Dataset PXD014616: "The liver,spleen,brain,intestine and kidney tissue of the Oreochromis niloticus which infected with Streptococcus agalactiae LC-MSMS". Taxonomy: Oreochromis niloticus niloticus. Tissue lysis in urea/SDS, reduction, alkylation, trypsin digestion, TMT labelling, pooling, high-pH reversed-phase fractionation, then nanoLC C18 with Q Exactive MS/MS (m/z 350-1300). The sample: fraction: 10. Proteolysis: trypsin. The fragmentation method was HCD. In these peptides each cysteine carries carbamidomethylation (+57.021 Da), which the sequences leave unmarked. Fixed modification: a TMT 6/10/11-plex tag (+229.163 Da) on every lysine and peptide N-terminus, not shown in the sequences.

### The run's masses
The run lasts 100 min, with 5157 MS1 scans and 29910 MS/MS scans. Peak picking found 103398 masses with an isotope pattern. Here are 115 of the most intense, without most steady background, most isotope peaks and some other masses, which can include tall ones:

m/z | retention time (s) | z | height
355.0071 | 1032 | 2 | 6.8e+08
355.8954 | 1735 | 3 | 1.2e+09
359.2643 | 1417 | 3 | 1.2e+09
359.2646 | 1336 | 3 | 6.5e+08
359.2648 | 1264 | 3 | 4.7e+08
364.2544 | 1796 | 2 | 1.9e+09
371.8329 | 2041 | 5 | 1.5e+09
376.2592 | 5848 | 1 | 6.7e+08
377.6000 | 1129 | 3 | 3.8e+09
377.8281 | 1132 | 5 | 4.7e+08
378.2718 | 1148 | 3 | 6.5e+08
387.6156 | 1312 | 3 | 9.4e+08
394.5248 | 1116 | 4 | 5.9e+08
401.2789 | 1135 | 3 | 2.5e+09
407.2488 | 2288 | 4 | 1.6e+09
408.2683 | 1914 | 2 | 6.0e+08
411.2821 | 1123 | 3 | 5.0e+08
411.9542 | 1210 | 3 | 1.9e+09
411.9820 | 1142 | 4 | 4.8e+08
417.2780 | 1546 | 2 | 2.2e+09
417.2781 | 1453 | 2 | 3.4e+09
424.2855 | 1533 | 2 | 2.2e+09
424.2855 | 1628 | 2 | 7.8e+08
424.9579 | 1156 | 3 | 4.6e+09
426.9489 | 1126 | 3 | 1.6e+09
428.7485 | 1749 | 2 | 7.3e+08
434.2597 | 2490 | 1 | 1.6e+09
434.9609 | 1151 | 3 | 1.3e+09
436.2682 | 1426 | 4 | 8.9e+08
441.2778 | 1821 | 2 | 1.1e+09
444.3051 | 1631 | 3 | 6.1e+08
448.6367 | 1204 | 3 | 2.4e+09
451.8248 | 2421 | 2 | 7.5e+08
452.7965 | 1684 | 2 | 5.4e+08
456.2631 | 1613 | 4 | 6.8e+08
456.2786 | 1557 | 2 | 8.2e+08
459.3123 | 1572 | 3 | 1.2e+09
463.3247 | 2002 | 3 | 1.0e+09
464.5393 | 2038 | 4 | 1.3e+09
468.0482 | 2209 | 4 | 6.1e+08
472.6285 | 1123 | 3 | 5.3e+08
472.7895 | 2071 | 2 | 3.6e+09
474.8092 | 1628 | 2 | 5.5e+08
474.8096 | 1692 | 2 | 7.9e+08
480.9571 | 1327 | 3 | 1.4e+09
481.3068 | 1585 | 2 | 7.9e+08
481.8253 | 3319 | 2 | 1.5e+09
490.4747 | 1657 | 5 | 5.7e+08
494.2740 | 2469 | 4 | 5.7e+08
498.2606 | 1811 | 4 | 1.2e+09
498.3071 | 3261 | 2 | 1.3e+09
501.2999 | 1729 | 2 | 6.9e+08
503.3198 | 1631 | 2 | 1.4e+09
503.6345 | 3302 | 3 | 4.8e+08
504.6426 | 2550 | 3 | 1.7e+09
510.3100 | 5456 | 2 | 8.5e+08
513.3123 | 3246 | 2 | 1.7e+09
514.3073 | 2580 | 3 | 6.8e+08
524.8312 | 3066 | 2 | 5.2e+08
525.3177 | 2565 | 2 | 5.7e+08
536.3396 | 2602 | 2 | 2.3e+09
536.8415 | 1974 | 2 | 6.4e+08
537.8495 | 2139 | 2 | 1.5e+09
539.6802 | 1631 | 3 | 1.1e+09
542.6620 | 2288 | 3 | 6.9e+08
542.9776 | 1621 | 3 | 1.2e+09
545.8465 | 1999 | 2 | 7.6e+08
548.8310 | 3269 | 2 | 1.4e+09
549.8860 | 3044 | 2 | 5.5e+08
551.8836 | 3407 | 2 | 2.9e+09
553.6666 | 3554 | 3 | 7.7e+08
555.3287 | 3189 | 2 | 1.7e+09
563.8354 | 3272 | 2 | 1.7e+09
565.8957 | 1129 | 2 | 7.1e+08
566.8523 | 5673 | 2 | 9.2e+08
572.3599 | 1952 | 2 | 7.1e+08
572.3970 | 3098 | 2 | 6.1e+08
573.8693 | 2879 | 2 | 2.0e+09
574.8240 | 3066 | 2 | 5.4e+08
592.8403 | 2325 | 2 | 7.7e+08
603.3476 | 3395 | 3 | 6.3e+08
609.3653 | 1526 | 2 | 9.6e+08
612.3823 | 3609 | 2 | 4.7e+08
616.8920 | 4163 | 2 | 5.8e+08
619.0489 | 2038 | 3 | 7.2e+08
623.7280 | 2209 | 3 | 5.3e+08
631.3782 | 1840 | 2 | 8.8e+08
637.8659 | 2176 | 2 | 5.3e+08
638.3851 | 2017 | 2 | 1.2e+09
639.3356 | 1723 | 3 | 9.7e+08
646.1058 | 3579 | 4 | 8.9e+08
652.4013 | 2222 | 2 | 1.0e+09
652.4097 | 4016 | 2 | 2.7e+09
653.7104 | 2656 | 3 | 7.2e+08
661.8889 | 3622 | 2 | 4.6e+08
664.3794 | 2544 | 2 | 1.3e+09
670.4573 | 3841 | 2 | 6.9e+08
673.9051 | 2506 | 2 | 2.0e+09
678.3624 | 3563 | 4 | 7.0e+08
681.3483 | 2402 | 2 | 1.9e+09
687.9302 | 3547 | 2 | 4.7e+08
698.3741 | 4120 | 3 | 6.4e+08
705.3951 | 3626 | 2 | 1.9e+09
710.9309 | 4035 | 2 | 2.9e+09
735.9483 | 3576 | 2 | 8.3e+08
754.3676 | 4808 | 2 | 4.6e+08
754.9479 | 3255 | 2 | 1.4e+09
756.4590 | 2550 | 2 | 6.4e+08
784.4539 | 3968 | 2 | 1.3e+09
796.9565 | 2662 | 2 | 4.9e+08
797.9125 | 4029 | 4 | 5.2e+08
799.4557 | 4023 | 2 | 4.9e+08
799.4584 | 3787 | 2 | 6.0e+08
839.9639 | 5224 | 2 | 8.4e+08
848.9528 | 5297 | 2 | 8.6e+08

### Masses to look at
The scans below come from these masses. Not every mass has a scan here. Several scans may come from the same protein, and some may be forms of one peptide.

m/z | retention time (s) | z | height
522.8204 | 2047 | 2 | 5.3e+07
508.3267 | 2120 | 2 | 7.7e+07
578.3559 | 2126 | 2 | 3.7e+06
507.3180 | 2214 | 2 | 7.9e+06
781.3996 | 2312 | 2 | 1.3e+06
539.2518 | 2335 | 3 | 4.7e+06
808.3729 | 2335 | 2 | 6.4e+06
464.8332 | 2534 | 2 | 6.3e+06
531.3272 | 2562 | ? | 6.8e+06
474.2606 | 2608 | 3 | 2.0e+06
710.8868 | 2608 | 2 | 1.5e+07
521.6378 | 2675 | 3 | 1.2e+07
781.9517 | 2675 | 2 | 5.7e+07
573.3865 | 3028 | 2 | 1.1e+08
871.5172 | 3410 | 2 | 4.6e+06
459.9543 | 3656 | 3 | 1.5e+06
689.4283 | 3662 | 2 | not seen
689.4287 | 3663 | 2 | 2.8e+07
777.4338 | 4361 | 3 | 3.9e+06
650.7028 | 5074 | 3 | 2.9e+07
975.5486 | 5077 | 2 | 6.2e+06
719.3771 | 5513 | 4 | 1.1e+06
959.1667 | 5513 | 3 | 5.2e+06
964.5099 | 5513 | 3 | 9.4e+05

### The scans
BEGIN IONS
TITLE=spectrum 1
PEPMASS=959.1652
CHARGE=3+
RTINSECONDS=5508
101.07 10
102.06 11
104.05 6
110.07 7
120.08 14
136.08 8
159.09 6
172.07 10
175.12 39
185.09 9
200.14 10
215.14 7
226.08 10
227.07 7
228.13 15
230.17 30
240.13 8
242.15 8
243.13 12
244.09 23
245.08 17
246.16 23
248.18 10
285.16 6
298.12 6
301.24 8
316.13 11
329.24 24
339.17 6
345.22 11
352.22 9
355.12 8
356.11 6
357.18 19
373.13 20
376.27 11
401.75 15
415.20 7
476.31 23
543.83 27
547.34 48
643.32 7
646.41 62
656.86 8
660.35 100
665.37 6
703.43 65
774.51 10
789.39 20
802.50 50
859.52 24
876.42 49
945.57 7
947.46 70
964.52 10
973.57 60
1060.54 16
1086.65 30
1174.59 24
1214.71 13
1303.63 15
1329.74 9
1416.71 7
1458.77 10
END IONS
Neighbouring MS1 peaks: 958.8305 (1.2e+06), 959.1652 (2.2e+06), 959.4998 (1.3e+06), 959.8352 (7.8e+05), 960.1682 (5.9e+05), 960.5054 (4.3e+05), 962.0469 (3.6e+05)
Candidates: {"VFAVGVGNIQN[+0.9840]ELENLASEPSMVAR with an M+1 precursor": "fairly high, 90%"}
Protein: Collagen type VI alpha 3 chain (COL6A3, A0A669BIT2)
Assigned peaks: 175.12 is y1; 246.16 is y2; 345.22 is y3; 660.35 is y6; 789.39 is y7; 876.42 is y8; 947.46 is y9; 1060.54 is y10; 1174.59 is y11; 1303.63 is y12; 1416.71 is y13; 329.24 is b1; 476.31 is b2; 547.34 is b3; 646.41 is b4; 703.43 is b5; 802.50 is b6; 859.52 is b7; 973.57 is b8; 1086.65 is b9; 1214.71 is b10; 1329.74 is b11; 1458.77 is b12; 643.32 is y6-NH3; 301.24 is a1; 774.51 is a6; 945.57 is a8; 172.07 is int. GN; 185.09 is int. PS; 200.14 is int. NI-CO; 215.14 is int. EL-CO; 227.07 is int. N[+0.9840]E-H2O; 228.13 is int. NI; 242.15 is int. IQ; 243.13 is int. EL; 244.09 is int. QN[+0.9840]; 245.08 is int. N[+0.9840]E; 285.16 is int. GNI; 298.12 is int. PSM-H2O; 316.13 is int. PSM; 355.12 is int. QN[+0.9840]E-H2O; 357.18 is int. IQN[+0.9840]; 373.13 is int. QN[+0.9840]E; 415.20 is int. PSMV; 101.07 is Imm-Q; 102.06 is Imm-E; 104.05 is Imm-M; 120.08 is Imm-F; 230.17 is whole tag

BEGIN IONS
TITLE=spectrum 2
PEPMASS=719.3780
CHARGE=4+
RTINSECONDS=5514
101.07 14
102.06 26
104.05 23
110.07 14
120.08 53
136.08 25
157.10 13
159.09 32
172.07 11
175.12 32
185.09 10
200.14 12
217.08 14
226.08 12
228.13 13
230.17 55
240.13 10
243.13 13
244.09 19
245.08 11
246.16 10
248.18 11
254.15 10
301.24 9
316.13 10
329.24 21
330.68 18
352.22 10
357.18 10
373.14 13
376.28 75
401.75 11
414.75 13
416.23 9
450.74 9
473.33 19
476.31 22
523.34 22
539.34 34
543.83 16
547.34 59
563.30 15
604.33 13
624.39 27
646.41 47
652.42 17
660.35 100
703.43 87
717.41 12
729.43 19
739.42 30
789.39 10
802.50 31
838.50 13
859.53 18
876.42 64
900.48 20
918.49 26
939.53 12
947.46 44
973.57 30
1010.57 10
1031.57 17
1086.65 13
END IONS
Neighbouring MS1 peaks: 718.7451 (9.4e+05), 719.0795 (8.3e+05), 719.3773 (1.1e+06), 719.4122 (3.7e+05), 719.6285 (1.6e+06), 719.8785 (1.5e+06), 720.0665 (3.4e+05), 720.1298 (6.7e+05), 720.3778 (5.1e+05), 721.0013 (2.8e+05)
Candidates: {"VFAVGVGNIQN[+0.9840]ELENLASEPSMVAR": "very low, 35%", "VFAVGVGNIQNELEN[+0.9840]LASEPSMVAR": "very low, 25%", "VFAVGVGNIQNELENLASEPSMVAR with an M+1 precursor": "very low, 20%", "VFAVGVGNIQ[+0.9840]NELENLASEPSMVAR": "very low, 10%"}
The extra dalton could be deamidation or an isotope peak.
Protein: Collagen type VI alpha 3 chain (COL6A3, A0A669BIT2)
Assigned peaks for the first candidate: 175.12 is y1; 246.16 is y2; 563.30 is y5; 660.35 is y6; 330.68 is y6++; 789.39 is y7; 876.42 is y8; 947.46 is y9; 329.24 is b1; 476.31 is b2; 547.34 is b3; 646.41 is b4; 703.43 is b5; 802.50 is b6; 859.53 is b7; 973.57 is b8; 1086.65 is b9; 301.24 is a1; 157.10 is int. VG; 172.07 is int. GN; 185.09 is int. PS; 200.14 is int. NI-CO; 217.08 is int. SE; 228.13 is int. NI; 243.13 is int. EL; 244.09 is int. QN[+0.9840]; 245.08 is int. N[+0.9840]E; 316.13 is int. PSM; 357.18 is int. IQN[+0.9840]; 373.14 is int. QN[+0.9840]E; 101.07 is Imm-Q; 102.06 is Imm-E; 104.05 is Imm-M; 120.08 is Imm-F; 230.17 is whole tag

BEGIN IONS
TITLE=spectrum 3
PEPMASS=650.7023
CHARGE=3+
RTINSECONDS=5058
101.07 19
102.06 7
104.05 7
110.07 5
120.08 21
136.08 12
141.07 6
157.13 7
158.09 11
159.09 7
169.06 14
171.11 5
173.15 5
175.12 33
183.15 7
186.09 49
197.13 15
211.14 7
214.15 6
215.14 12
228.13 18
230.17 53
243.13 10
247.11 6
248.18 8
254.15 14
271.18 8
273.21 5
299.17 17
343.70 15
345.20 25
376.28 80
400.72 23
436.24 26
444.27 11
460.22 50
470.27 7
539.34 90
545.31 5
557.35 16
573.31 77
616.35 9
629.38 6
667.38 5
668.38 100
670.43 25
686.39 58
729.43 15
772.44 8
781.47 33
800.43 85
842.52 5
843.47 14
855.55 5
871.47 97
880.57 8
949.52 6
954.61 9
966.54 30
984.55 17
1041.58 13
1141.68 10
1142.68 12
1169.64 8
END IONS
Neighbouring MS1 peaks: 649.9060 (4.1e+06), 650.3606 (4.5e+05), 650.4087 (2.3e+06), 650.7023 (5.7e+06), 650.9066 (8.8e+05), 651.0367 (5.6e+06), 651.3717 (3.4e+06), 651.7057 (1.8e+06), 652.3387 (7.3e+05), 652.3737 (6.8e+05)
Candidates: {"DDILNAIGQIEYK": "high, 99%"}
Protein: Collagen type VI alpha 3 chain (COL6A3, A0A669BIT2)
Assigned peaks: 376.28 is y1; 539.34 is y2; 668.38 is y3; 781.47 is y4; 966.54 is y6; 345.20 is b1; 460.22 is b2; 573.31 is b3; 686.39 is b4; 800.43 is b5; 871.47 is b6; 984.55 is b7; 1041.58 is b8; 1169.64 is b9; 949.52 is y6-NH3; 545.31 is a3; 772.44 is a5; 843.47 is a6; 158.09 is int. NA-CO; 171.11 is int. IG; 186.09 is int. NA; 215.14 is int. IE-CO; 228.13 is int. LN; 243.13 is int. IE; 299.17 is int. LNA; 101.07 is Imm-Q; 102.06 is Imm-E; 136.08 is Imm-Y; 230.17 is whole tag
Another precursor seems to contribute: DVLLPLMLR, charge 2, m/z 649.91; its peaks: 175.12 is y1; 444.27 is b2; 557.35 is b3; 629.38 is y5; 670.43 is b4; 855.55 is y7; 880.57 is b6; 954.61 is y8

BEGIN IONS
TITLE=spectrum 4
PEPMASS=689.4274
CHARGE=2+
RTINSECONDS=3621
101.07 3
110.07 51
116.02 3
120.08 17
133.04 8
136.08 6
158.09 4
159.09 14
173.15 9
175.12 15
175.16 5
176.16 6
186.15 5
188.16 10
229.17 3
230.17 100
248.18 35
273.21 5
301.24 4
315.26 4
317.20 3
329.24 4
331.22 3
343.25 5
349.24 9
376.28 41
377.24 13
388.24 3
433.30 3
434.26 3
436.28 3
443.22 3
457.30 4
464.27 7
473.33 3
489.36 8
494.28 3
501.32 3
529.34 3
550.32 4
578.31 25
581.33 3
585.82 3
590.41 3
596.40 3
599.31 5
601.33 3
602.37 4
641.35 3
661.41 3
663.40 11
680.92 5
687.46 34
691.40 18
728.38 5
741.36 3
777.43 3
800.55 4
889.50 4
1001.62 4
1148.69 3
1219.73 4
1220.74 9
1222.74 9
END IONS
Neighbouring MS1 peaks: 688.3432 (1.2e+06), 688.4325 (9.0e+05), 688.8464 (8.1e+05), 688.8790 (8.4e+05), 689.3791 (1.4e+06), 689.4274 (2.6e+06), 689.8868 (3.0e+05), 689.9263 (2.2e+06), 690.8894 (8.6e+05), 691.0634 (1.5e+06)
Candidates: {"FSNLPTIK": "high, 99%"}
Protein: Collagen type VI alpha 3 chain (COL6A3, A0A669BIT2)
Assigned peaks: 376.28 is y1; 489.36 is y2; 590.41 is y3; 687.46 is y4; 800.55 is y5; 1001.62 is y7; 377.24 is b1; 464.27 is b2; 578.31 is b3; 691.40 is b4; 889.50 is b6; 349.24 is a1; 436.28 is a2; 550.32 is a3; 663.40 is a4; 680.92 is precursor-NH3++; 120.08 is Imm-F; 230.17 is whole tag

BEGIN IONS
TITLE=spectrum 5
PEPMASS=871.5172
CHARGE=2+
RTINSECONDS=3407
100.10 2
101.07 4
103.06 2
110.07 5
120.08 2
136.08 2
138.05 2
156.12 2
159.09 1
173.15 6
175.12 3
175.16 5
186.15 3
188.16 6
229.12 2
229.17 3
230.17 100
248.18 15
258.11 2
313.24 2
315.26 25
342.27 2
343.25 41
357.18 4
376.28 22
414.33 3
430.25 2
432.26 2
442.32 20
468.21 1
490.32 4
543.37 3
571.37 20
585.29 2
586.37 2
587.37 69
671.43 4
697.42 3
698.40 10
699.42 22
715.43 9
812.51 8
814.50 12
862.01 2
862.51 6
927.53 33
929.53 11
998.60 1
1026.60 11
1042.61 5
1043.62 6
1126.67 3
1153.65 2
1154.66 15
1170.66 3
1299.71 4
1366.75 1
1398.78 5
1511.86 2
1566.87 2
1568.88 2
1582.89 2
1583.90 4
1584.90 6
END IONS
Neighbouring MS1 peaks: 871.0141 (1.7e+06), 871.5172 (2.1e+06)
Candidates: {"IVEQLDVQPNK with an M+1 precursor": "high, 99%"}
Protein: Collagen type VI alpha 3 chain (COL6A3, A0A669BIT2)
Assigned peaks: 376.28 is y1; 490.32 is y2; 587.37 is y3; 715.43 is y4; 814.50 is y5; 929.53 is y6; 1042.61 is y7; 1170.66 is y8; 1299.71 is y9; 1398.78 is y10; 343.25 is b1; 442.32 is b2; 571.37 is b3; 699.42 is b4; 812.51 is b5; 927.53 is b6; 1026.60 is b7; 1154.66 is b8; 697.42 is y4-H2O; 698.40 is y4-NH3; 1153.65 is y8-NH3; 315.26 is a1; 414.33 is a2; 543.37 is a3; 671.43 is a4; 998.60 is a7; 1126.67 is a8; 862.01 is precursor-H2O++; 862.51 is precursor-NH3++; 229.12 is int. VE; 258.11 is int. EQ; 357.18 is int. VEQ; 101.07 is Imm-Q; 230.17 is whole tag; 1043.62 is y7 13C

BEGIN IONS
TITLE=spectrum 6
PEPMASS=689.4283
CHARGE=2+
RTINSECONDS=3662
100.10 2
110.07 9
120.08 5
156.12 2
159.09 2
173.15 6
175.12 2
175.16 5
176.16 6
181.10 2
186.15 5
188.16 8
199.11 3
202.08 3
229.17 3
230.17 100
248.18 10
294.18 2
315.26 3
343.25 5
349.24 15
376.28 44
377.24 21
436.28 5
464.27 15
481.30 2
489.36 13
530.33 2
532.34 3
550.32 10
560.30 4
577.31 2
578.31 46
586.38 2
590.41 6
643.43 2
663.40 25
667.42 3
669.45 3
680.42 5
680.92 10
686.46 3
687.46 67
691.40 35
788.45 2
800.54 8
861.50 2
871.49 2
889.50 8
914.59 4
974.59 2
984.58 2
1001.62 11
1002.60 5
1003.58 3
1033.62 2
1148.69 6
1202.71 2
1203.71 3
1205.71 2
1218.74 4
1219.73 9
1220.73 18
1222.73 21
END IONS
Same precursor as scan 4. The peaks in common include that scan's b4, b6, y1, y2, y3, y4, y5 and y7.
Candidates: {"FSNLPTIK": "high, 99%"}
Protein: Collagen type VI alpha 3 chain (COL6A3, A0A669BIT2)
Assigned peaks: 376.28 is y1; 489.36 is y2; 590.41 is y3; 687.46 is y4; 800.54 is y5; 914.59 is y6; 1001.62 is y7; 377.24 is b1; 464.27 is b2; 578.31 is b3; 691.40 is b4; 788.45 is b5; 889.50 is b6; 669.45 is y4-H2O; 560.30 is b3-H2O; 871.49 is b6-H2O; 984.58 is b7-H2O; 349.24 is a1; 436.28 is a2; 550.32 is a3; 663.40 is a4; 861.50 is a6; 680.42 is precursor-H2O++; 680.92 is precursor-NH3++; 181.10 is int. PT-H2O; 199.11 is int. PT; 202.08 is int. SN; 120.08 is Imm-F; 230.17 is whole tag

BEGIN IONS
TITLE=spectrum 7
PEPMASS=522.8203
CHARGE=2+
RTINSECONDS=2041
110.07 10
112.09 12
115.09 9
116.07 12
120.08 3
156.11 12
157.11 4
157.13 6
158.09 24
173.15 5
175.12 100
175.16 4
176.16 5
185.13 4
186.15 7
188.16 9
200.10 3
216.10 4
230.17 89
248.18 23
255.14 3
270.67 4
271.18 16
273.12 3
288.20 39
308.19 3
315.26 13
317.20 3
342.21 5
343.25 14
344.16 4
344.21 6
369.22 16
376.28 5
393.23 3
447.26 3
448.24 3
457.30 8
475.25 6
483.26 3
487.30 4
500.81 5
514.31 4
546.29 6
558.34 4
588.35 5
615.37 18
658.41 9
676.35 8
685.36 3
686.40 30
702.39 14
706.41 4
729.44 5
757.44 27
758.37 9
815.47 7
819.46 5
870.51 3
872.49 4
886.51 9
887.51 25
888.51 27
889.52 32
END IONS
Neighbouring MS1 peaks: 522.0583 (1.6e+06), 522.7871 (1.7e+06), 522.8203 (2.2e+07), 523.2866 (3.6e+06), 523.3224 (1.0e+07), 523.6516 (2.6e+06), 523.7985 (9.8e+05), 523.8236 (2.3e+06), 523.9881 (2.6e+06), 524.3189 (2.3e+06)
Candidates: {"LNTGAALR": "high, 99%"}
Protein: Collagen type VI alpha 3 chain (COL6A3, A0A669BIT2)
Assigned peaks: 175.12 is y1; 288.20 is y2; 487.30 is y5; 588.35 is y6; 702.39 is y7; 343.25 is b1; 457.30 is b2; 558.34 is b3; 615.37 is b4; 686.40 is b5; 757.44 is b6; 157.11 is y1-H2O; 158.09 is y1-NH3; 271.18 is y2-NH3; 342.21 is y3-NH3; 685.36 is y7-NH3; 315.26 is a1; 658.41 is a5; 729.44 is a6; 514.31 is precursor-NH3++; 157.13 is int. AL-CO; 185.13 is int. AL; 200.10 is int. GAA; 216.10 is int. NT; 273.12 is int. NTG; 344.16 is int. NTGA; 112.09 is Imm-R-NH3; 230.17 is whole tag

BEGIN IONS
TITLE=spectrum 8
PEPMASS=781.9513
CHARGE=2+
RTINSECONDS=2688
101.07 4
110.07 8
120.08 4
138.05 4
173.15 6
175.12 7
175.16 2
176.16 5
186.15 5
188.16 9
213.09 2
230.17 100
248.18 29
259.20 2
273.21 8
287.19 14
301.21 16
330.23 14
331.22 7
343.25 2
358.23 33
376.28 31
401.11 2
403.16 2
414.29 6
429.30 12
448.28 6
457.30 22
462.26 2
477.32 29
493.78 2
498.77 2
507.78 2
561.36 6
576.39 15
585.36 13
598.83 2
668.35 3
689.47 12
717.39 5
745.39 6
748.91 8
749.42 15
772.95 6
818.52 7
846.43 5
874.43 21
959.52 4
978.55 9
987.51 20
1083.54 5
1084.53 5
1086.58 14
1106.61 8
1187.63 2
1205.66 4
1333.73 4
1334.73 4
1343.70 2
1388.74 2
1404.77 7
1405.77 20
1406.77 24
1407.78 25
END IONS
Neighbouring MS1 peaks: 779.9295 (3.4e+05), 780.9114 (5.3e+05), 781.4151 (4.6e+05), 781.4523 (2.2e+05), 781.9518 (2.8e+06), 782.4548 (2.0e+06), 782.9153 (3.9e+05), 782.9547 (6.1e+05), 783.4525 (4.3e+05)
Candidates: {"GAVQCELVTK": "high, 99%"}
Protein: Collagen type VI alpha 3 chain (COL6A3, A0A669BIT2)
Assigned peaks: 376.28 is y1; 477.32 is y2; 576.39 is y3; 689.47 is y4; 818.52 is y5; 978.55 is y6; 1106.61 is y7; 287.19 is b1; 358.23 is b2; 457.30 is b3; 585.36 is b4; 745.39 is b5; 874.43 is b6; 987.51 is b7; 1086.58 is b8; 1187.63 is b9; 259.20 is a1; 330.23 is a2; 429.30 is a3; 717.39 is a5; 846.43 is a6; 959.52 is a7; 772.95 is precursor-H2O++; 403.16 is int. CEL; 101.07 is Imm-Q; 230.17 is whole tag

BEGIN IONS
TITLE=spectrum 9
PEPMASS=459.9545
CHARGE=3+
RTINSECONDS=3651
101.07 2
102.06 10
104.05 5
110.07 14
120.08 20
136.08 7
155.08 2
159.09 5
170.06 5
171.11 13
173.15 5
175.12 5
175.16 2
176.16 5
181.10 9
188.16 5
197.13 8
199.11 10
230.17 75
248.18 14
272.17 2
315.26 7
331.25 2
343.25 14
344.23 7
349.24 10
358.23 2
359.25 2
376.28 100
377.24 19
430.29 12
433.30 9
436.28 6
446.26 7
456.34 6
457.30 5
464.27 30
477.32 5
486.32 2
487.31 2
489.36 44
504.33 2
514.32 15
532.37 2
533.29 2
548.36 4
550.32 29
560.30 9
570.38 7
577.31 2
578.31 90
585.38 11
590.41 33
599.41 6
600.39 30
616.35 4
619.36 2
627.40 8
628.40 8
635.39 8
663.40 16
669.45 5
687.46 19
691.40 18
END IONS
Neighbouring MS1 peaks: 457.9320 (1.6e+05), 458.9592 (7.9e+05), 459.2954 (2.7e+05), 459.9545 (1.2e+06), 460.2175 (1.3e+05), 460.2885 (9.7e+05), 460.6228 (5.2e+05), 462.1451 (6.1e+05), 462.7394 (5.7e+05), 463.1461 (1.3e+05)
The same neutral mass as scan 6, at another charge and at about the same time. Recurring here: that scan's b1, b2, b3, b4, y1, y2, y3 and y4.
Candidates: {"FSNLPTIK": "high, 99%"}
Protein: Collagen type VI alpha 3 chain (COL6A3, A0A669BIT2)
Assigned peaks: 376.28 is y1; 489.36 is y2; 590.41 is y3; 687.46 is y4; 344.23 is y4++; 377.24 is b1; 464.27 is b2; 578.31 is b3; 691.40 is b4; 359.25 is y1-NH3; 669.45 is y4-H2O; 446.26 is b2-H2O; 560.30 is b3-H2O; 349.24 is a1; 436.28 is a2; 550.32 is a3; 663.40 is a4; 171.11 is int. PT-CO; 181.10 is int. PT-H2O; 199.11 is int. PT; 120.08 is Imm-F; 230.17 is whole tag

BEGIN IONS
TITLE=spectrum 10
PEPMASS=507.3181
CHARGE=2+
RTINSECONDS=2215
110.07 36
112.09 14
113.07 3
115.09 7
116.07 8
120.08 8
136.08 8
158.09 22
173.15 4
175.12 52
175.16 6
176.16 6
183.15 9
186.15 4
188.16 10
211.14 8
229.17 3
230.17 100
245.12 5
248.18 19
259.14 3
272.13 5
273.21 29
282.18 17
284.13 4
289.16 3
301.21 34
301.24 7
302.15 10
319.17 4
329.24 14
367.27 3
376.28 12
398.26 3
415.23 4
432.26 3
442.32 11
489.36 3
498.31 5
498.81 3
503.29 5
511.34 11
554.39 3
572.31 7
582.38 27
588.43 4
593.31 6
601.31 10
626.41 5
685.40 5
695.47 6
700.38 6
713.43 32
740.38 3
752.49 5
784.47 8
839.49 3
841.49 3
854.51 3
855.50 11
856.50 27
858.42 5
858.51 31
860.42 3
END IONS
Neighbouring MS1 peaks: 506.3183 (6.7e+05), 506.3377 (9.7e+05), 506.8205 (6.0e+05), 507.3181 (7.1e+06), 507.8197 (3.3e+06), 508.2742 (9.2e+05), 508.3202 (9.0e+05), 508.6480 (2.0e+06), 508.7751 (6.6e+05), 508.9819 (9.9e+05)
Candidates: {"APLAIGSR": "high, 99%"}
Protein: Collagen type VI alpha 3 chain (COL6A3, A0A669BIT2)
Assigned peaks: 175.12 is y1; 319.17 is y3; 432.26 is y4; 503.29 is y5; 713.43 is y7; 301.21 is b1; 398.26 is b2; 511.34 is b3; 582.38 is b4; 695.47 is b5; 752.49 is b6; 158.09 is y1-NH3; 245.12 is y2-NH3; 302.15 is y3-NH3; 415.23 is y4-NH3; 273.21 is a1; 554.39 is a4; 498.31 is precursor-H2O++; 498.81 is precursor-NH3++; 282.18 is int. PLA; 112.09 is Imm-R-NH3; 230.17 is whole tag

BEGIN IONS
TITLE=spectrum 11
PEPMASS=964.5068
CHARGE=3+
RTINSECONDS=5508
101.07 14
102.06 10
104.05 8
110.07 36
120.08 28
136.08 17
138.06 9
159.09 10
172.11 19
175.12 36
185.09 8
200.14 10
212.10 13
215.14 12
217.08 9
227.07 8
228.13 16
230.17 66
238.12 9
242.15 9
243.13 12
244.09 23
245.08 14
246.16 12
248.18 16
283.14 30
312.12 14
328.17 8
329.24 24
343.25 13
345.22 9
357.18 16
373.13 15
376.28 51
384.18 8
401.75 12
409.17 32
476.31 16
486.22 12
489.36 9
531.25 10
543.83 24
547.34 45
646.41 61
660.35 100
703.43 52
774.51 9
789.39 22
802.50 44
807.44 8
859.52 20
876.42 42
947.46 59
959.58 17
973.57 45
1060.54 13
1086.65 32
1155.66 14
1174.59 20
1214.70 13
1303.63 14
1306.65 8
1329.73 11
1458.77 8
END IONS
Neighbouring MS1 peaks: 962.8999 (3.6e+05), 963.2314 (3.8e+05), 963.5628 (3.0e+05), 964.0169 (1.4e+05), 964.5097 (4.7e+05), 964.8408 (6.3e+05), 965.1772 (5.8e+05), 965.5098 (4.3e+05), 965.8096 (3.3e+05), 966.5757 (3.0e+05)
Candidates: {"VFAVGVGNIQNELENLASEPSM[+15.9949]VAR with an M+2 precursor": "low, 55%", "VFAVGVGNIQN[+0.9840]ELENLASEPSM[+15.9949]VAR with an M+1 precursor": "very low, 25%", "VFAVGVGNIQNELENLASEP[+15.9949]SMVAR with an M+2 precursor": "very low, 20%"}
Protein: Collagen type VI alpha 3 chain (COL6A3, A0A669BIT2)
Assigned peaks for the first candidate: 175.12 is y1; 246.16 is y2; 345.22 is y3; 329.24 is b1; 476.31 is b2; 547.34 is b3; 646.41 is b4; 703.43 is b5; 802.50 is b6; 859.52 is b7; 973.57 is b8; 1086.65 is b9; 1214.70 is b10; 238.12 is y4-NH3++; 774.51 is a6; 228.13 is int. AVG; 357.18 is int. NEL; 486.22 is int. NELE; 101.07 is Imm-Q; 102.06 is Imm-E; 104.05 is Imm-M; 120.08 is Imm-F; 230.17 is whole tag

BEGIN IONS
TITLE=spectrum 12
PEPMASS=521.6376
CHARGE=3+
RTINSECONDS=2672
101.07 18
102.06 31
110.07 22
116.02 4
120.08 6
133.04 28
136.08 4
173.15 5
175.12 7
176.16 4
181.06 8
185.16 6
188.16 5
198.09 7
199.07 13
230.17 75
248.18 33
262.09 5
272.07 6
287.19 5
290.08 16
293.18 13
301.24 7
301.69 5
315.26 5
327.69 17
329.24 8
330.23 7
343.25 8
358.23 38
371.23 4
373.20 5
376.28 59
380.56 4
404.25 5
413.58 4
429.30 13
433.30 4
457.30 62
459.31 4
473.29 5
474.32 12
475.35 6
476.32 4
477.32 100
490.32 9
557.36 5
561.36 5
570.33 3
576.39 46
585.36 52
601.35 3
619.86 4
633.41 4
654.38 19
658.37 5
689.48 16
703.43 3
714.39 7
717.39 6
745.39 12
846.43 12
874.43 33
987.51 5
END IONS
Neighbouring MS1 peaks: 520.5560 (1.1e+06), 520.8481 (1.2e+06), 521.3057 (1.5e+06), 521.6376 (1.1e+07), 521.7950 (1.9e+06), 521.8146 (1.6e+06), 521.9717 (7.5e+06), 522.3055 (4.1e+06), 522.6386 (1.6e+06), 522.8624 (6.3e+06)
The same neutral mass as scan 8, at another charge and at about the same time. The peaks in common include scan 8's b4, b5, b6, b7, y1, y2, y3 and y4.
Candidates: {"GAVQCELVTK": "high, 99%"}
Protein: Collagen type VI alpha 3 chain (COL6A3, A0A669BIT2)
Assigned peaks: 376.28 is y1; 477.32 is y2; 576.39 is y3; 689.48 is y4; 287.19 is b1; 358.23 is b2; 457.30 is b3; 585.36 is b4; 745.39 is b5; 874.43 is b6; 987.51 is b7; 459.31 is y2-H2O; 330.23 is a2; 429.30 is a3; 557.36 is a4; 717.39 is a5; 846.43 is a6; 262.09 is int. CE-CO; 272.07 is int. CE-H2O; 290.08 is int. CE; 101.07 is Imm-Q; 102.06 is Imm-E; 133.04 is Imm-C(cam); 230.17 is whole tag

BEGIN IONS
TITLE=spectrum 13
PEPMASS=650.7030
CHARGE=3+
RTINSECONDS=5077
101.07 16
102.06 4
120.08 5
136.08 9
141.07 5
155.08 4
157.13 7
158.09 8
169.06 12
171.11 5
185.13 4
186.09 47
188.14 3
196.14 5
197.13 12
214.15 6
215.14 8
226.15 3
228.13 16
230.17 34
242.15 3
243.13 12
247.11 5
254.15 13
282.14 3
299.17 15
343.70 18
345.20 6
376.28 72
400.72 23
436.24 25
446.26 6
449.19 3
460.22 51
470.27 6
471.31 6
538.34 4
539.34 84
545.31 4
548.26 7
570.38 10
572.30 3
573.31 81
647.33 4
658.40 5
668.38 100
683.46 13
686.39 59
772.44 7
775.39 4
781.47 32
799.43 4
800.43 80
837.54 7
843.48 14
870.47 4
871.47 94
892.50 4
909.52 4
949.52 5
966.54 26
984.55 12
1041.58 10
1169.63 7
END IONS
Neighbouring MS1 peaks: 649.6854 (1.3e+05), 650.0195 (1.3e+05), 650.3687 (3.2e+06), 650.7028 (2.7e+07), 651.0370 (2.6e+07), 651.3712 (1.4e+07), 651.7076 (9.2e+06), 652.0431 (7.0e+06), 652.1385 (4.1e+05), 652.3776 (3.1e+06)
The same precursor as scan 3 and at about the same time. The peaks in common include scan 3's b7, b8, b9, y1, y2, y3, y4 and y6.
Candidates: {"DDILNAIGQIEYK": "high, 99%"}
Protein: Collagen type VI alpha 3 chain (COL6A3, A0A669BIT2)
Assigned peaks: 376.28 is y1; 539.34 is y2; 668.38 is y3; 781.47 is y4; 909.52 is y5; 966.54 is y6; 345.20 is b1; 460.22 is b2; 573.31 is b3; 686.39 is b4; 800.43 is b5; 871.47 is b6; 984.55 is b7; 1041.58 is b8; 1169.63 is b9; 892.50 is y5-NH3; 446.26 is y5-H2O++; 949.52 is y6-NH3; 545.31 is a3; 658.40 is a4; 772.44 is a5; 843.48 is a6; 157.13 is int. AI-CO; 158.09 is int. NA-CO; 171.11 is int. IG; 185.13 is int. AI; 186.09 is int. NA; 214.15 is int. QI-CO; 215.14 is int. IE-CO; 228.13 is int. LN; 242.15 is int. QI; 243.13 is int. IE; 299.17 is int. LNA; 101.07 is Imm-Q; 102.06 is Imm-E; 136.08 is Imm-Y; 230.17 is whole tag

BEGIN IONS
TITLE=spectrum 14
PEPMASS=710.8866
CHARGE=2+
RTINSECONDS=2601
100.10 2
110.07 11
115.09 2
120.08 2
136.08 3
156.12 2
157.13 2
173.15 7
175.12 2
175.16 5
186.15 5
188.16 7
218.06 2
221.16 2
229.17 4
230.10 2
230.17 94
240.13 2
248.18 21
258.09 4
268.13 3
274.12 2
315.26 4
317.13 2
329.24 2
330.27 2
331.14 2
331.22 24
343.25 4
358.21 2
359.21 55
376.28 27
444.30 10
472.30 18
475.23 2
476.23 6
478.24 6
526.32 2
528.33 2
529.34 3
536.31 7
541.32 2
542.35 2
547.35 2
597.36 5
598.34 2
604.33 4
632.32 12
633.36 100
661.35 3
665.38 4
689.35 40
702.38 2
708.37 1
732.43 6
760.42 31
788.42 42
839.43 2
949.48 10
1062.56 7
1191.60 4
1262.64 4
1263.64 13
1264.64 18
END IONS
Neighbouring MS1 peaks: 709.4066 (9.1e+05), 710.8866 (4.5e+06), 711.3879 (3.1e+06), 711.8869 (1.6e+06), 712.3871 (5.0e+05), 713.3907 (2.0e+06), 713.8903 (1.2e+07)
Candidates: {"EICGVPCK": "high, 99%"}
Protein: Collagen type VI alpha 3 chain (COL6A3, A0A669BIT2)
Assigned peaks: 376.28 is y1; 536.31 is y2; 633.36 is y3; 732.43 is y4; 949.48 is y6; 1062.56 is y7; 359.21 is b1; 472.30 is b2; 632.32 is b3; 689.35 is b4; 788.42 is b5; 331.22 is a1; 444.30 is a2; 604.33 is a3; 661.35 is a4; 760.42 is a5; 702.38 is precursor-NH3++; 218.06 is int. CG; 230.10 is int. PC-CO; 258.09 is int. PC; 274.12 is int. IC; 317.13 is int. CGV; 331.14 is int. ICG; 230.17 is whole tag

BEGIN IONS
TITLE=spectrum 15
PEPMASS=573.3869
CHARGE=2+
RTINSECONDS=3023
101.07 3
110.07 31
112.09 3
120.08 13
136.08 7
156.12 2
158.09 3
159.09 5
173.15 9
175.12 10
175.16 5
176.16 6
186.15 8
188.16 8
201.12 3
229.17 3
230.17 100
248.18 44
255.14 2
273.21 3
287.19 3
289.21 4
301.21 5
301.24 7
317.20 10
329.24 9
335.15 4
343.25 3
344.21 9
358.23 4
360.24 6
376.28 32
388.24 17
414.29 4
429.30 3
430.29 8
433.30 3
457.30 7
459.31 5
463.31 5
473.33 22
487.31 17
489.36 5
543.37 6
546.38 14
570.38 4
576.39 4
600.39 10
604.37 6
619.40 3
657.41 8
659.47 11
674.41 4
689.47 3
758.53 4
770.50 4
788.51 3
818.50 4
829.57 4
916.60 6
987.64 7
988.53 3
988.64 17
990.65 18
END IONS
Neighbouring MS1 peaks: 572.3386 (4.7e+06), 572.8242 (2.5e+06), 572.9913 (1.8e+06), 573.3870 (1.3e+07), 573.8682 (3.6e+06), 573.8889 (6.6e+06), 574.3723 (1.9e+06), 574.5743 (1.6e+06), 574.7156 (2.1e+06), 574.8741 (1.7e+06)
Candidates: {"SAVLGLK": "fairly high, 95%"}
Protein: Collagen type VI alpha 3 chain (COL6A3, A0A669BIT2)
Assigned peaks: 376.28 is y1; 489.36 is y2; 546.38 is y3; 659.47 is y4; 758.53 is y5; 829.57 is y6; 317.20 is b1; 388.24 is b2; 487.31 is b3; 600.39 is b4; 657.41 is b5; 770.50 is b6; 289.21 is a1; 360.24 is a2; 459.31 is a3; 230.17 is whole tag

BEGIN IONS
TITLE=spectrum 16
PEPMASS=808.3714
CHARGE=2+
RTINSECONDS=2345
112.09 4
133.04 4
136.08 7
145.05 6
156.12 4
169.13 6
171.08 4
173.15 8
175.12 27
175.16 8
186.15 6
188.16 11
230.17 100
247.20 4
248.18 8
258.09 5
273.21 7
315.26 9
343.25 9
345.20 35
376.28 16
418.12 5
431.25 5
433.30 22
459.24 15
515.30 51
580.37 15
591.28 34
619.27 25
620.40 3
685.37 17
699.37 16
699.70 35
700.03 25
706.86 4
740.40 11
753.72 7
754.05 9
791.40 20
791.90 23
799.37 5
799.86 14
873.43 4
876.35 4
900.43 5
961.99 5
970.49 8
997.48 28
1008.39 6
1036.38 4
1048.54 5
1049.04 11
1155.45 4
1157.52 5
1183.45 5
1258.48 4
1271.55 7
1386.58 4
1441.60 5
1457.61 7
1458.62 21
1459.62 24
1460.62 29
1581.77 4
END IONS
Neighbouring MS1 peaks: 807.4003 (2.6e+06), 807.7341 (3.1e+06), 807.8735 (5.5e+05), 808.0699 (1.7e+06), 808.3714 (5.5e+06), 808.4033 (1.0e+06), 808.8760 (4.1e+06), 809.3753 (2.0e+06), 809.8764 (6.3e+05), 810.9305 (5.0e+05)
Candidates: {"DNCPCCFGK": "high, 99%"}
Protein: Collagen type VI alpha 3 chain (COL6A3, A0A669BIT2)
Assigned peaks: 376.28 is y1; 433.30 is y2; 580.37 is y3; 740.40 is y4; 900.43 is y5; 997.48 is y6; 1157.52 is y7; 1271.55 is y8; 345.20 is b1; 459.24 is b2; 619.27 is b3; 876.35 is b5; 1036.38 is b6; 1183.45 is b7; 431.25 is a2; 591.28 is a3; 1008.39 is a6; 1155.45 is a7; 799.37 is precursor-H2O++; 799.86 is precursor-NH3++; 418.12 is int. CPC; 133.04 is Imm-C(cam); 230.17 is whole tag

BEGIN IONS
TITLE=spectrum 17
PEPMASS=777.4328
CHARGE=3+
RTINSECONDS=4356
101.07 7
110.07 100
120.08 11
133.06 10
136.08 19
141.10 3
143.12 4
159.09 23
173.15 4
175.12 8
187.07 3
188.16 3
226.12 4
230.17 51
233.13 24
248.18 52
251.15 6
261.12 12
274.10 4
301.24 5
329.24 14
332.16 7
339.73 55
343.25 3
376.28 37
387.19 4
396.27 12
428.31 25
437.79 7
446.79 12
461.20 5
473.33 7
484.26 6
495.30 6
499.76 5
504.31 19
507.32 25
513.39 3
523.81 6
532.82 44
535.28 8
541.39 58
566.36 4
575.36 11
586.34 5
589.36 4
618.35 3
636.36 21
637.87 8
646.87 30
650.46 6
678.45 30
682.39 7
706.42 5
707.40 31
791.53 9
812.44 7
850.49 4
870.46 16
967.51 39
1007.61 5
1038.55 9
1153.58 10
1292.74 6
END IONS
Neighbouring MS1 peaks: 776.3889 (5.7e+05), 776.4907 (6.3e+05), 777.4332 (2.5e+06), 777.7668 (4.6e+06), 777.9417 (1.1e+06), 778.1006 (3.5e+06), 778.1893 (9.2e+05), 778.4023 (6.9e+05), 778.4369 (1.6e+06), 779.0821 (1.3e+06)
Candidates: {"VVIHLTDGIDAPYAEMK": "high, 99%"}
Protein: Collagen type VI alpha 3 chain (COL6A3, A0A669BIT2)
Assigned peaks: 376.28 is y1; 507.32 is y2; 636.36 is y3; 707.40 is y4; 870.46 is y5; 967.51 is y6; 484.26 is y6++; 1038.55 is y7; 1153.58 is y8; 329.24 is b1; 428.31 is b2; 541.39 is b3; 678.45 is b4; 339.73 is b4++; 791.53 is b5; 396.27 is b5++; 446.79 is b6++; 1007.61 is b7; 504.31 is b7++; 532.82 is b8++; 589.36 is b9++; 1292.74 is b10; 646.87 is b10++; 682.39 is b11++; 618.35 is y3-H2O; 437.79 is b6-H2O++; 495.30 is b7-H2O++; 523.81 is b8-H2O++; 637.87 is b10-H2O++; 301.24 is a1; 513.39 is a3; 650.46 is a4; 187.07 is int. DA; 233.13 is int. PY-CO; 251.15 is int. IH; 261.12 is int. PY; 274.10 is int. TDG; 332.16 is int. APY; 387.19 is int. LTDG; 461.20 is int. PYAE; 110.07 is Imm-H; 136.08 is Imm-Y; 230.17 is whole tag

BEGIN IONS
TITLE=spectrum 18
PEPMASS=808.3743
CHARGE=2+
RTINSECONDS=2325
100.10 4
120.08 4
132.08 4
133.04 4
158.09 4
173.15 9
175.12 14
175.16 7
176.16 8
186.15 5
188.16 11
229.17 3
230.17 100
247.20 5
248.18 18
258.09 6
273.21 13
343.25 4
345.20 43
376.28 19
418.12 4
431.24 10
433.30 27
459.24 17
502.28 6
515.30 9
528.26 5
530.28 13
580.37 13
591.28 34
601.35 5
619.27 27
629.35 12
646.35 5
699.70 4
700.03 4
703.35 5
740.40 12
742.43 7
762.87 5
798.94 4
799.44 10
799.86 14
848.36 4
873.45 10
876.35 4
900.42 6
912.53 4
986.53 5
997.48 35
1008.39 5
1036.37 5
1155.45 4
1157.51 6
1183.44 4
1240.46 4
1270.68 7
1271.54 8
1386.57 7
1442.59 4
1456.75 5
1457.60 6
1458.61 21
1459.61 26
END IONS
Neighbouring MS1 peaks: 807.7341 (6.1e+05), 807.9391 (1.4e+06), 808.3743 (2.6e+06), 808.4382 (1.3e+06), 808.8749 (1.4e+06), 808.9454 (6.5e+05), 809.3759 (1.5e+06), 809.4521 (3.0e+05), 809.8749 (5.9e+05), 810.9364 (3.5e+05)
The same precursor as scan 16 and at about the same time. Recurring here: that scan's y1, y2, y3, y4, y5, y6, y7 and y8.
Candidates: {"DNCPCCFGK": "high, 99%"}
Protein: Collagen type VI alpha 3 chain (COL6A3, A0A669BIT2)
Assigned peaks: 376.28 is y1; 433.30 is y2; 580.37 is y3; 740.40 is y4; 900.42 is y5; 997.48 is y6; 1157.51 is y7; 1271.54 is y8; 345.20 is b1; 459.24 is b2; 619.27 is b3; 876.35 is b5; 1036.37 is b6; 1183.44 is b7; 1240.46 is b8; 431.24 is a2; 591.28 is a3; 848.36 is a5; 1008.39 is a6; 1155.45 is a7; 799.86 is precursor-NH3++; 258.09 is int. CP; 418.12 is int. CPC; 120.08 is Imm-F; 133.04 is Imm-C(cam); 230.17 is whole tag
Another precursor seems to contribute: DGQVIGIGAGQQSR, charge 2, m/z 807.94; its peaks: 175.12 is y1; 530.28 is b3; 629.35 is b4; 703.35 is y7; 742.43 is b5; 873.45 is y9; 912.53 is b7; 986.53 is y10; 1270.68 is y13

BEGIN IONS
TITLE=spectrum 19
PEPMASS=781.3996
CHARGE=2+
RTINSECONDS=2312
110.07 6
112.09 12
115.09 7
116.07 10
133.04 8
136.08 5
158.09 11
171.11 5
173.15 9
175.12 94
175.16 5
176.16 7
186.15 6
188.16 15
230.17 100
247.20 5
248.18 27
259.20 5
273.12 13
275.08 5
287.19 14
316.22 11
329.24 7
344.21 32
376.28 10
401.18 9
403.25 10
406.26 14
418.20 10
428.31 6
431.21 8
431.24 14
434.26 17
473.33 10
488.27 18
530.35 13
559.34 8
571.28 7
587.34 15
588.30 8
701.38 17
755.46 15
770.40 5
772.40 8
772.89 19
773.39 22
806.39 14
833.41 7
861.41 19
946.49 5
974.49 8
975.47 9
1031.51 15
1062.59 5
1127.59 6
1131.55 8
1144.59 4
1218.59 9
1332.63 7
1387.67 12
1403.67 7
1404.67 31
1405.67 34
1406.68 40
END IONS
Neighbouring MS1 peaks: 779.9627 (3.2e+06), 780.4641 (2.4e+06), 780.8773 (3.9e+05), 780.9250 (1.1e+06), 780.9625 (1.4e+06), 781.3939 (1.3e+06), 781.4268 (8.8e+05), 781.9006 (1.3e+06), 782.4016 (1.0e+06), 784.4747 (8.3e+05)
Candidates: {"NSGVNCIGIGADR": "high, 99%"}
Protein: Collagen type VI alpha 3 chain (COL6A3, A0A669BIT2)
Assigned peaks: 175.12 is y1; 418.20 is y4; 588.30 is y6; 975.47 is y9; 1131.55 is y11; 1218.59 is y12; 344.21 is b1; 431.24 is b2; 488.27 is b3; 587.34 is b4; 701.38 is b5; 861.41 is b6; 974.49 is b7; 1031.51 is b8; 1144.59 is b9; 1387.67 is b12; 158.09 is y1-NH3; 273.12 is y2-NH3; 401.18 is y4-NH3; 571.28 is y6-NH3; 316.22 is a1; 403.25 is a2; 559.34 is a4; 833.41 is a6; 772.40 is precursor-H2O++; 772.89 is precursor-NH3++; 171.11 is int. IG; 275.08 is int. NC; 112.09 is Imm-R-NH3; 133.04 is Imm-C(cam); 230.17 is whole tag; 773.39 is precursor-NH3++ 13C

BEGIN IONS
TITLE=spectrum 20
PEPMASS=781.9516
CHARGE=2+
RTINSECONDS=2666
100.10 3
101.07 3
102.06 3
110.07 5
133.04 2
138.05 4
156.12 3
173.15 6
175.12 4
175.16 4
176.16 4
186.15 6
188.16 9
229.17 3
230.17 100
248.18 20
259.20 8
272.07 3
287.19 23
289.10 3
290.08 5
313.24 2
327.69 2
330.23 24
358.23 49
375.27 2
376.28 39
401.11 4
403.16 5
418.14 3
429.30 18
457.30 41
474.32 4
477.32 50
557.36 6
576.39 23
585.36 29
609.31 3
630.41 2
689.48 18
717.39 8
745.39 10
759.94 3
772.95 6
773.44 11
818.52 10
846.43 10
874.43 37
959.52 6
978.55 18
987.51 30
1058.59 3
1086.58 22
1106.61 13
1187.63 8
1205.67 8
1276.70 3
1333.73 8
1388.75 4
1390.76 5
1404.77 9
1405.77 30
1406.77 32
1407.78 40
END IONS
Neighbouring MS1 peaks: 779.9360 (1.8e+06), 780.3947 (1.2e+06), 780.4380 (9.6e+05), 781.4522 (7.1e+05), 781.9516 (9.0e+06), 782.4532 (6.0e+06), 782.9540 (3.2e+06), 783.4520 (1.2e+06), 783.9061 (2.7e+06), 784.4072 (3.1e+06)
The same precursor as scan 8 and at about the same time. Recurring here: scan 8's b9, y1, y2, y3, y4, y5, y6 and y7.
Candidates: {"GAVQCELVTK": "high, 99%"}
Protein: Collagen type VI alpha 3 chain (COL6A3, A0A669BIT2)
Assigned peaks: 376.28 is y1; 477.32 is y2; 576.39 is y3; 689.48 is y4; 818.52 is y5; 978.55 is y6; 1106.61 is y7; 1205.67 is y8; 1276.70 is y9; 287.19 is b1; 358.23 is b2; 457.30 is b3; 585.36 is b4; 745.39 is b5; 874.43 is b6; 987.51 is b7; 1086.58 is b8; 1187.63 is b9; 259.20 is a1; 330.23 is a2; 429.30 is a3; 557.36 is a4; 717.39 is a5; 846.43 is a6; 959.52 is a7; 1058.59 is a8; 772.95 is precursor-H2O++; 773.44 is precursor-NH3++; 272.07 is int. CE-H2O; 289.10 is int. QC; 290.08 is int. CE; 403.16 is int. CEL; 418.14 is int. QCE; 101.07 is Imm-Q; 102.06 is Imm-E; 133.04 is Imm-C(cam); 230.17 is whole tag

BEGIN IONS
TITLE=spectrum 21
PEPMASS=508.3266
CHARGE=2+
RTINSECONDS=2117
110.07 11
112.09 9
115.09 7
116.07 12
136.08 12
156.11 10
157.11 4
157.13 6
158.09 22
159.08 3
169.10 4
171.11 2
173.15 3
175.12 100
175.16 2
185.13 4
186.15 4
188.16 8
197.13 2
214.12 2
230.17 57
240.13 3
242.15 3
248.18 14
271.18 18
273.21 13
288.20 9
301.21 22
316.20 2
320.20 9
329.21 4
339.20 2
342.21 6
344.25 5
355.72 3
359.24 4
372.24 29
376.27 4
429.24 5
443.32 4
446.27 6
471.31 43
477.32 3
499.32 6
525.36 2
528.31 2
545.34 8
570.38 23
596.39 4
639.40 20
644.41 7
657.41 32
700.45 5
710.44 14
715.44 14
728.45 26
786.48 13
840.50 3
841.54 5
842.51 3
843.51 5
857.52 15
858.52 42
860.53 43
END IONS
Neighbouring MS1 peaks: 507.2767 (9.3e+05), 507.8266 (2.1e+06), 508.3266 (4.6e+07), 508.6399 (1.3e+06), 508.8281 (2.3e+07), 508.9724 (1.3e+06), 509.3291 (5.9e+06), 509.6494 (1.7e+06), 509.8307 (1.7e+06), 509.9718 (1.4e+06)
Candidates: {"AAVVSAIR": "high, 99%"}
Protein: Collagen type VI alpha 3 chain (COL6A3, A0A669BIT2)
Assigned peaks: 175.12 is y1; 288.20 is y2; 359.24 is y3; 446.27 is y4; 545.34 is y5; 644.41 is y6; 715.44 is y7; 301.21 is b1; 372.24 is b2; 471.31 is b3; 570.38 is b4; 657.41 is b5; 728.45 is b6; 841.54 is b7; 157.11 is y1-H2O; 158.09 is y1-NH3; 271.18 is y2-NH3; 342.21 is y3-NH3; 429.24 is y4-NH3; 528.31 is y5-NH3; 639.40 is b5-H2O; 710.44 is b6-H2O; 273.21 is a1; 344.25 is a2; 443.32 is a3; 700.45 is a6; 499.32 is precursor-H2O++; 157.13 is int. AI-CO; 159.08 is int. SA; 171.11 is int. AV; 185.13 is int. AI; 112.09 is Imm-R-NH3; 230.17 is whole tag

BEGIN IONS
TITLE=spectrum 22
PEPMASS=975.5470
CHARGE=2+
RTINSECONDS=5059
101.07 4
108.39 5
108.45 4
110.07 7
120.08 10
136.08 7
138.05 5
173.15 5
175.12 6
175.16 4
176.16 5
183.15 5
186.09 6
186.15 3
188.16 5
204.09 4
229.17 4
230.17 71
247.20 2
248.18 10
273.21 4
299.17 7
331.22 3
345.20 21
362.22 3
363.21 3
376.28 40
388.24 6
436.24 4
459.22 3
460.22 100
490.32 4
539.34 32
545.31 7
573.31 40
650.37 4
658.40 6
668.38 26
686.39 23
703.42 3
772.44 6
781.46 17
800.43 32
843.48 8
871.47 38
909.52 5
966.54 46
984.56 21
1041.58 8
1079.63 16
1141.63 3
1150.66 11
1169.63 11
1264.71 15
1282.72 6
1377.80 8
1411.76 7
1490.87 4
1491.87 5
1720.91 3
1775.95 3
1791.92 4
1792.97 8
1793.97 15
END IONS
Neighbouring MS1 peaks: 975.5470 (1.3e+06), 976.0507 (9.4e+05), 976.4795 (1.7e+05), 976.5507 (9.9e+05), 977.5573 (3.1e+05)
The same neutral mass as scan 3, in a different charge state and at about the same time. Recurring here: that scan's b7, b8, b9, y1, y2, y3, y4 and y6.
Candidates: {"DDILNAIGQIEYK": "high, 99%"}
Protein: Collagen type VI alpha 3 chain (COL6A3, A0A669BIT2)
Assigned peaks: 376.28 is y1; 539.34 is y2; 668.38 is y3; 781.46 is y4; 909.52 is y5; 966.54 is y6; 1079.63 is y7; 1150.66 is y8; 1264.71 is y9; 1377.80 is y10; 1490.87 is y11; 345.20 is b1; 460.22 is b2; 573.31 is b3; 686.39 is b4; 800.43 is b5; 871.47 is b6; 984.56 is b7; 1041.58 is b8; 1169.63 is b9; 1282.72 is b10; 1411.76 is b11; 650.37 is y3-H2O; 545.31 is a3; 658.40 is a4; 772.44 is a5; 843.48 is a6; 1141.63 is a9; 186.09 is int. NA; 299.17 is int. LNA; 101.07 is Imm-Q; 136.08 is Imm-Y; 230.17 is whole tag; 1491.87 is y11 13C

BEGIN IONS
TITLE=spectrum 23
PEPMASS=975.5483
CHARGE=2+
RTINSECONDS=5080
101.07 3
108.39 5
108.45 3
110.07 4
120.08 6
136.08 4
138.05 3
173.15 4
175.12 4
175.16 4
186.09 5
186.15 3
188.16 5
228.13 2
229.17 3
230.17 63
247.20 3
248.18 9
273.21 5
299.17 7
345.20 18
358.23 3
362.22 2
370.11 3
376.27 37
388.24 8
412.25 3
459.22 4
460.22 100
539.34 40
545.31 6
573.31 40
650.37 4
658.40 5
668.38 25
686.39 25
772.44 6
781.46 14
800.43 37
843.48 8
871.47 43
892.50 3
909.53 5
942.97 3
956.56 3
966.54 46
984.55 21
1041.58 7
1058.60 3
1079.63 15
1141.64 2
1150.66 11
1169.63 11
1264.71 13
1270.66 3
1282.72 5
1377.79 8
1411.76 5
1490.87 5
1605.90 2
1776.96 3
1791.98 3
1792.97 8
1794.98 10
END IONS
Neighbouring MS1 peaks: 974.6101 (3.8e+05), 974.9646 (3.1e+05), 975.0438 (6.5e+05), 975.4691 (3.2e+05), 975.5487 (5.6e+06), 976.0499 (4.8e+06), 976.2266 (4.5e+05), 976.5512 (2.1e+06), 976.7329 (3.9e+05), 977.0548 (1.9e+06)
The same precursor as scan 22 and at about the same time. Recurring here: scan 22's y4, y5, y6, y7, y8, y9, y10 and y11.
Candidates: {"DDILNAIGQIEYK": "high, 99%"}
Protein: Collagen type VI alpha 3 chain (COL6A3, A0A669BIT2)
Assigned peaks: 376.27 is y1; 539.34 is y2; 668.38 is y3; 781.46 is y4; 909.53 is y5; 966.54 is y6; 1079.63 is y7; 1150.66 is y8; 1264.71 is y9; 1377.79 is y10; 1490.87 is y11; 1605.90 is y12; 345.20 is b1; 460.22 is b2; 573.31 is b3; 686.39 is b4; 800.43 is b5; 871.47 is b6; 984.55 is b7; 1041.58 is b8; 1169.63 is b9; 1282.72 is b10; 1411.76 is b11; 650.37 is y3-H2O; 892.50 is y5-NH3; 545.31 is a3; 658.40 is a4; 772.44 is a5; 843.48 is a6; 956.56 is a7; 1141.64 is a9; 186.09 is int. NA; 228.13 is int. LN; 299.17 is int. LNA; 412.25 is int. ILNA; 101.07 is Imm-Q; 136.08 is Imm-Y; 230.17 is whole tag

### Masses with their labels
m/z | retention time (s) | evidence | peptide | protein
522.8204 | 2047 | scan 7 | LNTGAALR | COL6A3
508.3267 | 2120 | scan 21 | AAVVSAIR | COL6A3
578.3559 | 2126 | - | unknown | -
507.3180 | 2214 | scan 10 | APLAIGSR | COL6A3
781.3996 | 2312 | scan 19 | NSGVNCIGIGADR | COL6A3
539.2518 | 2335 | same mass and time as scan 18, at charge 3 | DNCPCCFGK | COL6A3
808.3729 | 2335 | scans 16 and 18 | DNCPCCFGK | COL6A3
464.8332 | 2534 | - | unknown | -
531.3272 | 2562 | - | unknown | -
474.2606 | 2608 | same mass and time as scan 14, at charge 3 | EICGVPCK | COL6A3
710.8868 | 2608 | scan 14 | EICGVPCK | COL6A3
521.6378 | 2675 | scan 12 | GAVQCELVTK | COL6A3
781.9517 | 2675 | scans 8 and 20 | GAVQCELVTK | COL6A3
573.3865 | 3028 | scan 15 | SAVLGLK | COL6A3
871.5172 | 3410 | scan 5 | IVEQLDVQPNK with an M+1 precursor | COL6A3
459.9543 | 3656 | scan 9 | FSNLPTIK | COL6A3
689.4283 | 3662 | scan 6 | FSNLPTIK | COL6A3
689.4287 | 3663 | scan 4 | FSNLPTIK | COL6A3
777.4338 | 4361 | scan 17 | VVIHLTDGIDAPYAEMK | COL6A3
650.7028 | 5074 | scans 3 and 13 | DDILNAIGQIEYK | COL6A3
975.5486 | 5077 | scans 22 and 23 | DDILNAIGQIEYK | COL6A3
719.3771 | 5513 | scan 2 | VFAVGVGNIQN[+0.9840]ELENLASEPSMVAR (uncertain) | COL6A3
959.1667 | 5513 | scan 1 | VFAVGVGNIQN[+0.9840]ELENLASEPSMVAR with an M+1 precursor | COL6A3
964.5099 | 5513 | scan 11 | VFAVGVGNIQNELENLASEPSM[+15.9949]VAR with an M+2 precursor (modification uncertain) | COL6A3

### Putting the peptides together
- Scans 1, 2, 3, 4, 5, 6, 7, 8, 9, 10, 11, 12, 13, 14, 15, 16, 17, 18, 19, 20, 21, 22 and 23: 13 peptides of Collagen type VI alpha 3 chain (COL6A3, A0A669BIT2). These scans cover residues 1391-1398, 1487-1497, 1522-1529, 1589-1601, 1623-1630, 1721-1733, 1738-1745, 1782-1788, 1794-1818, 1966-1982, 2047-2054, 2392-2401 and 2404-2412 of its 3165 residues.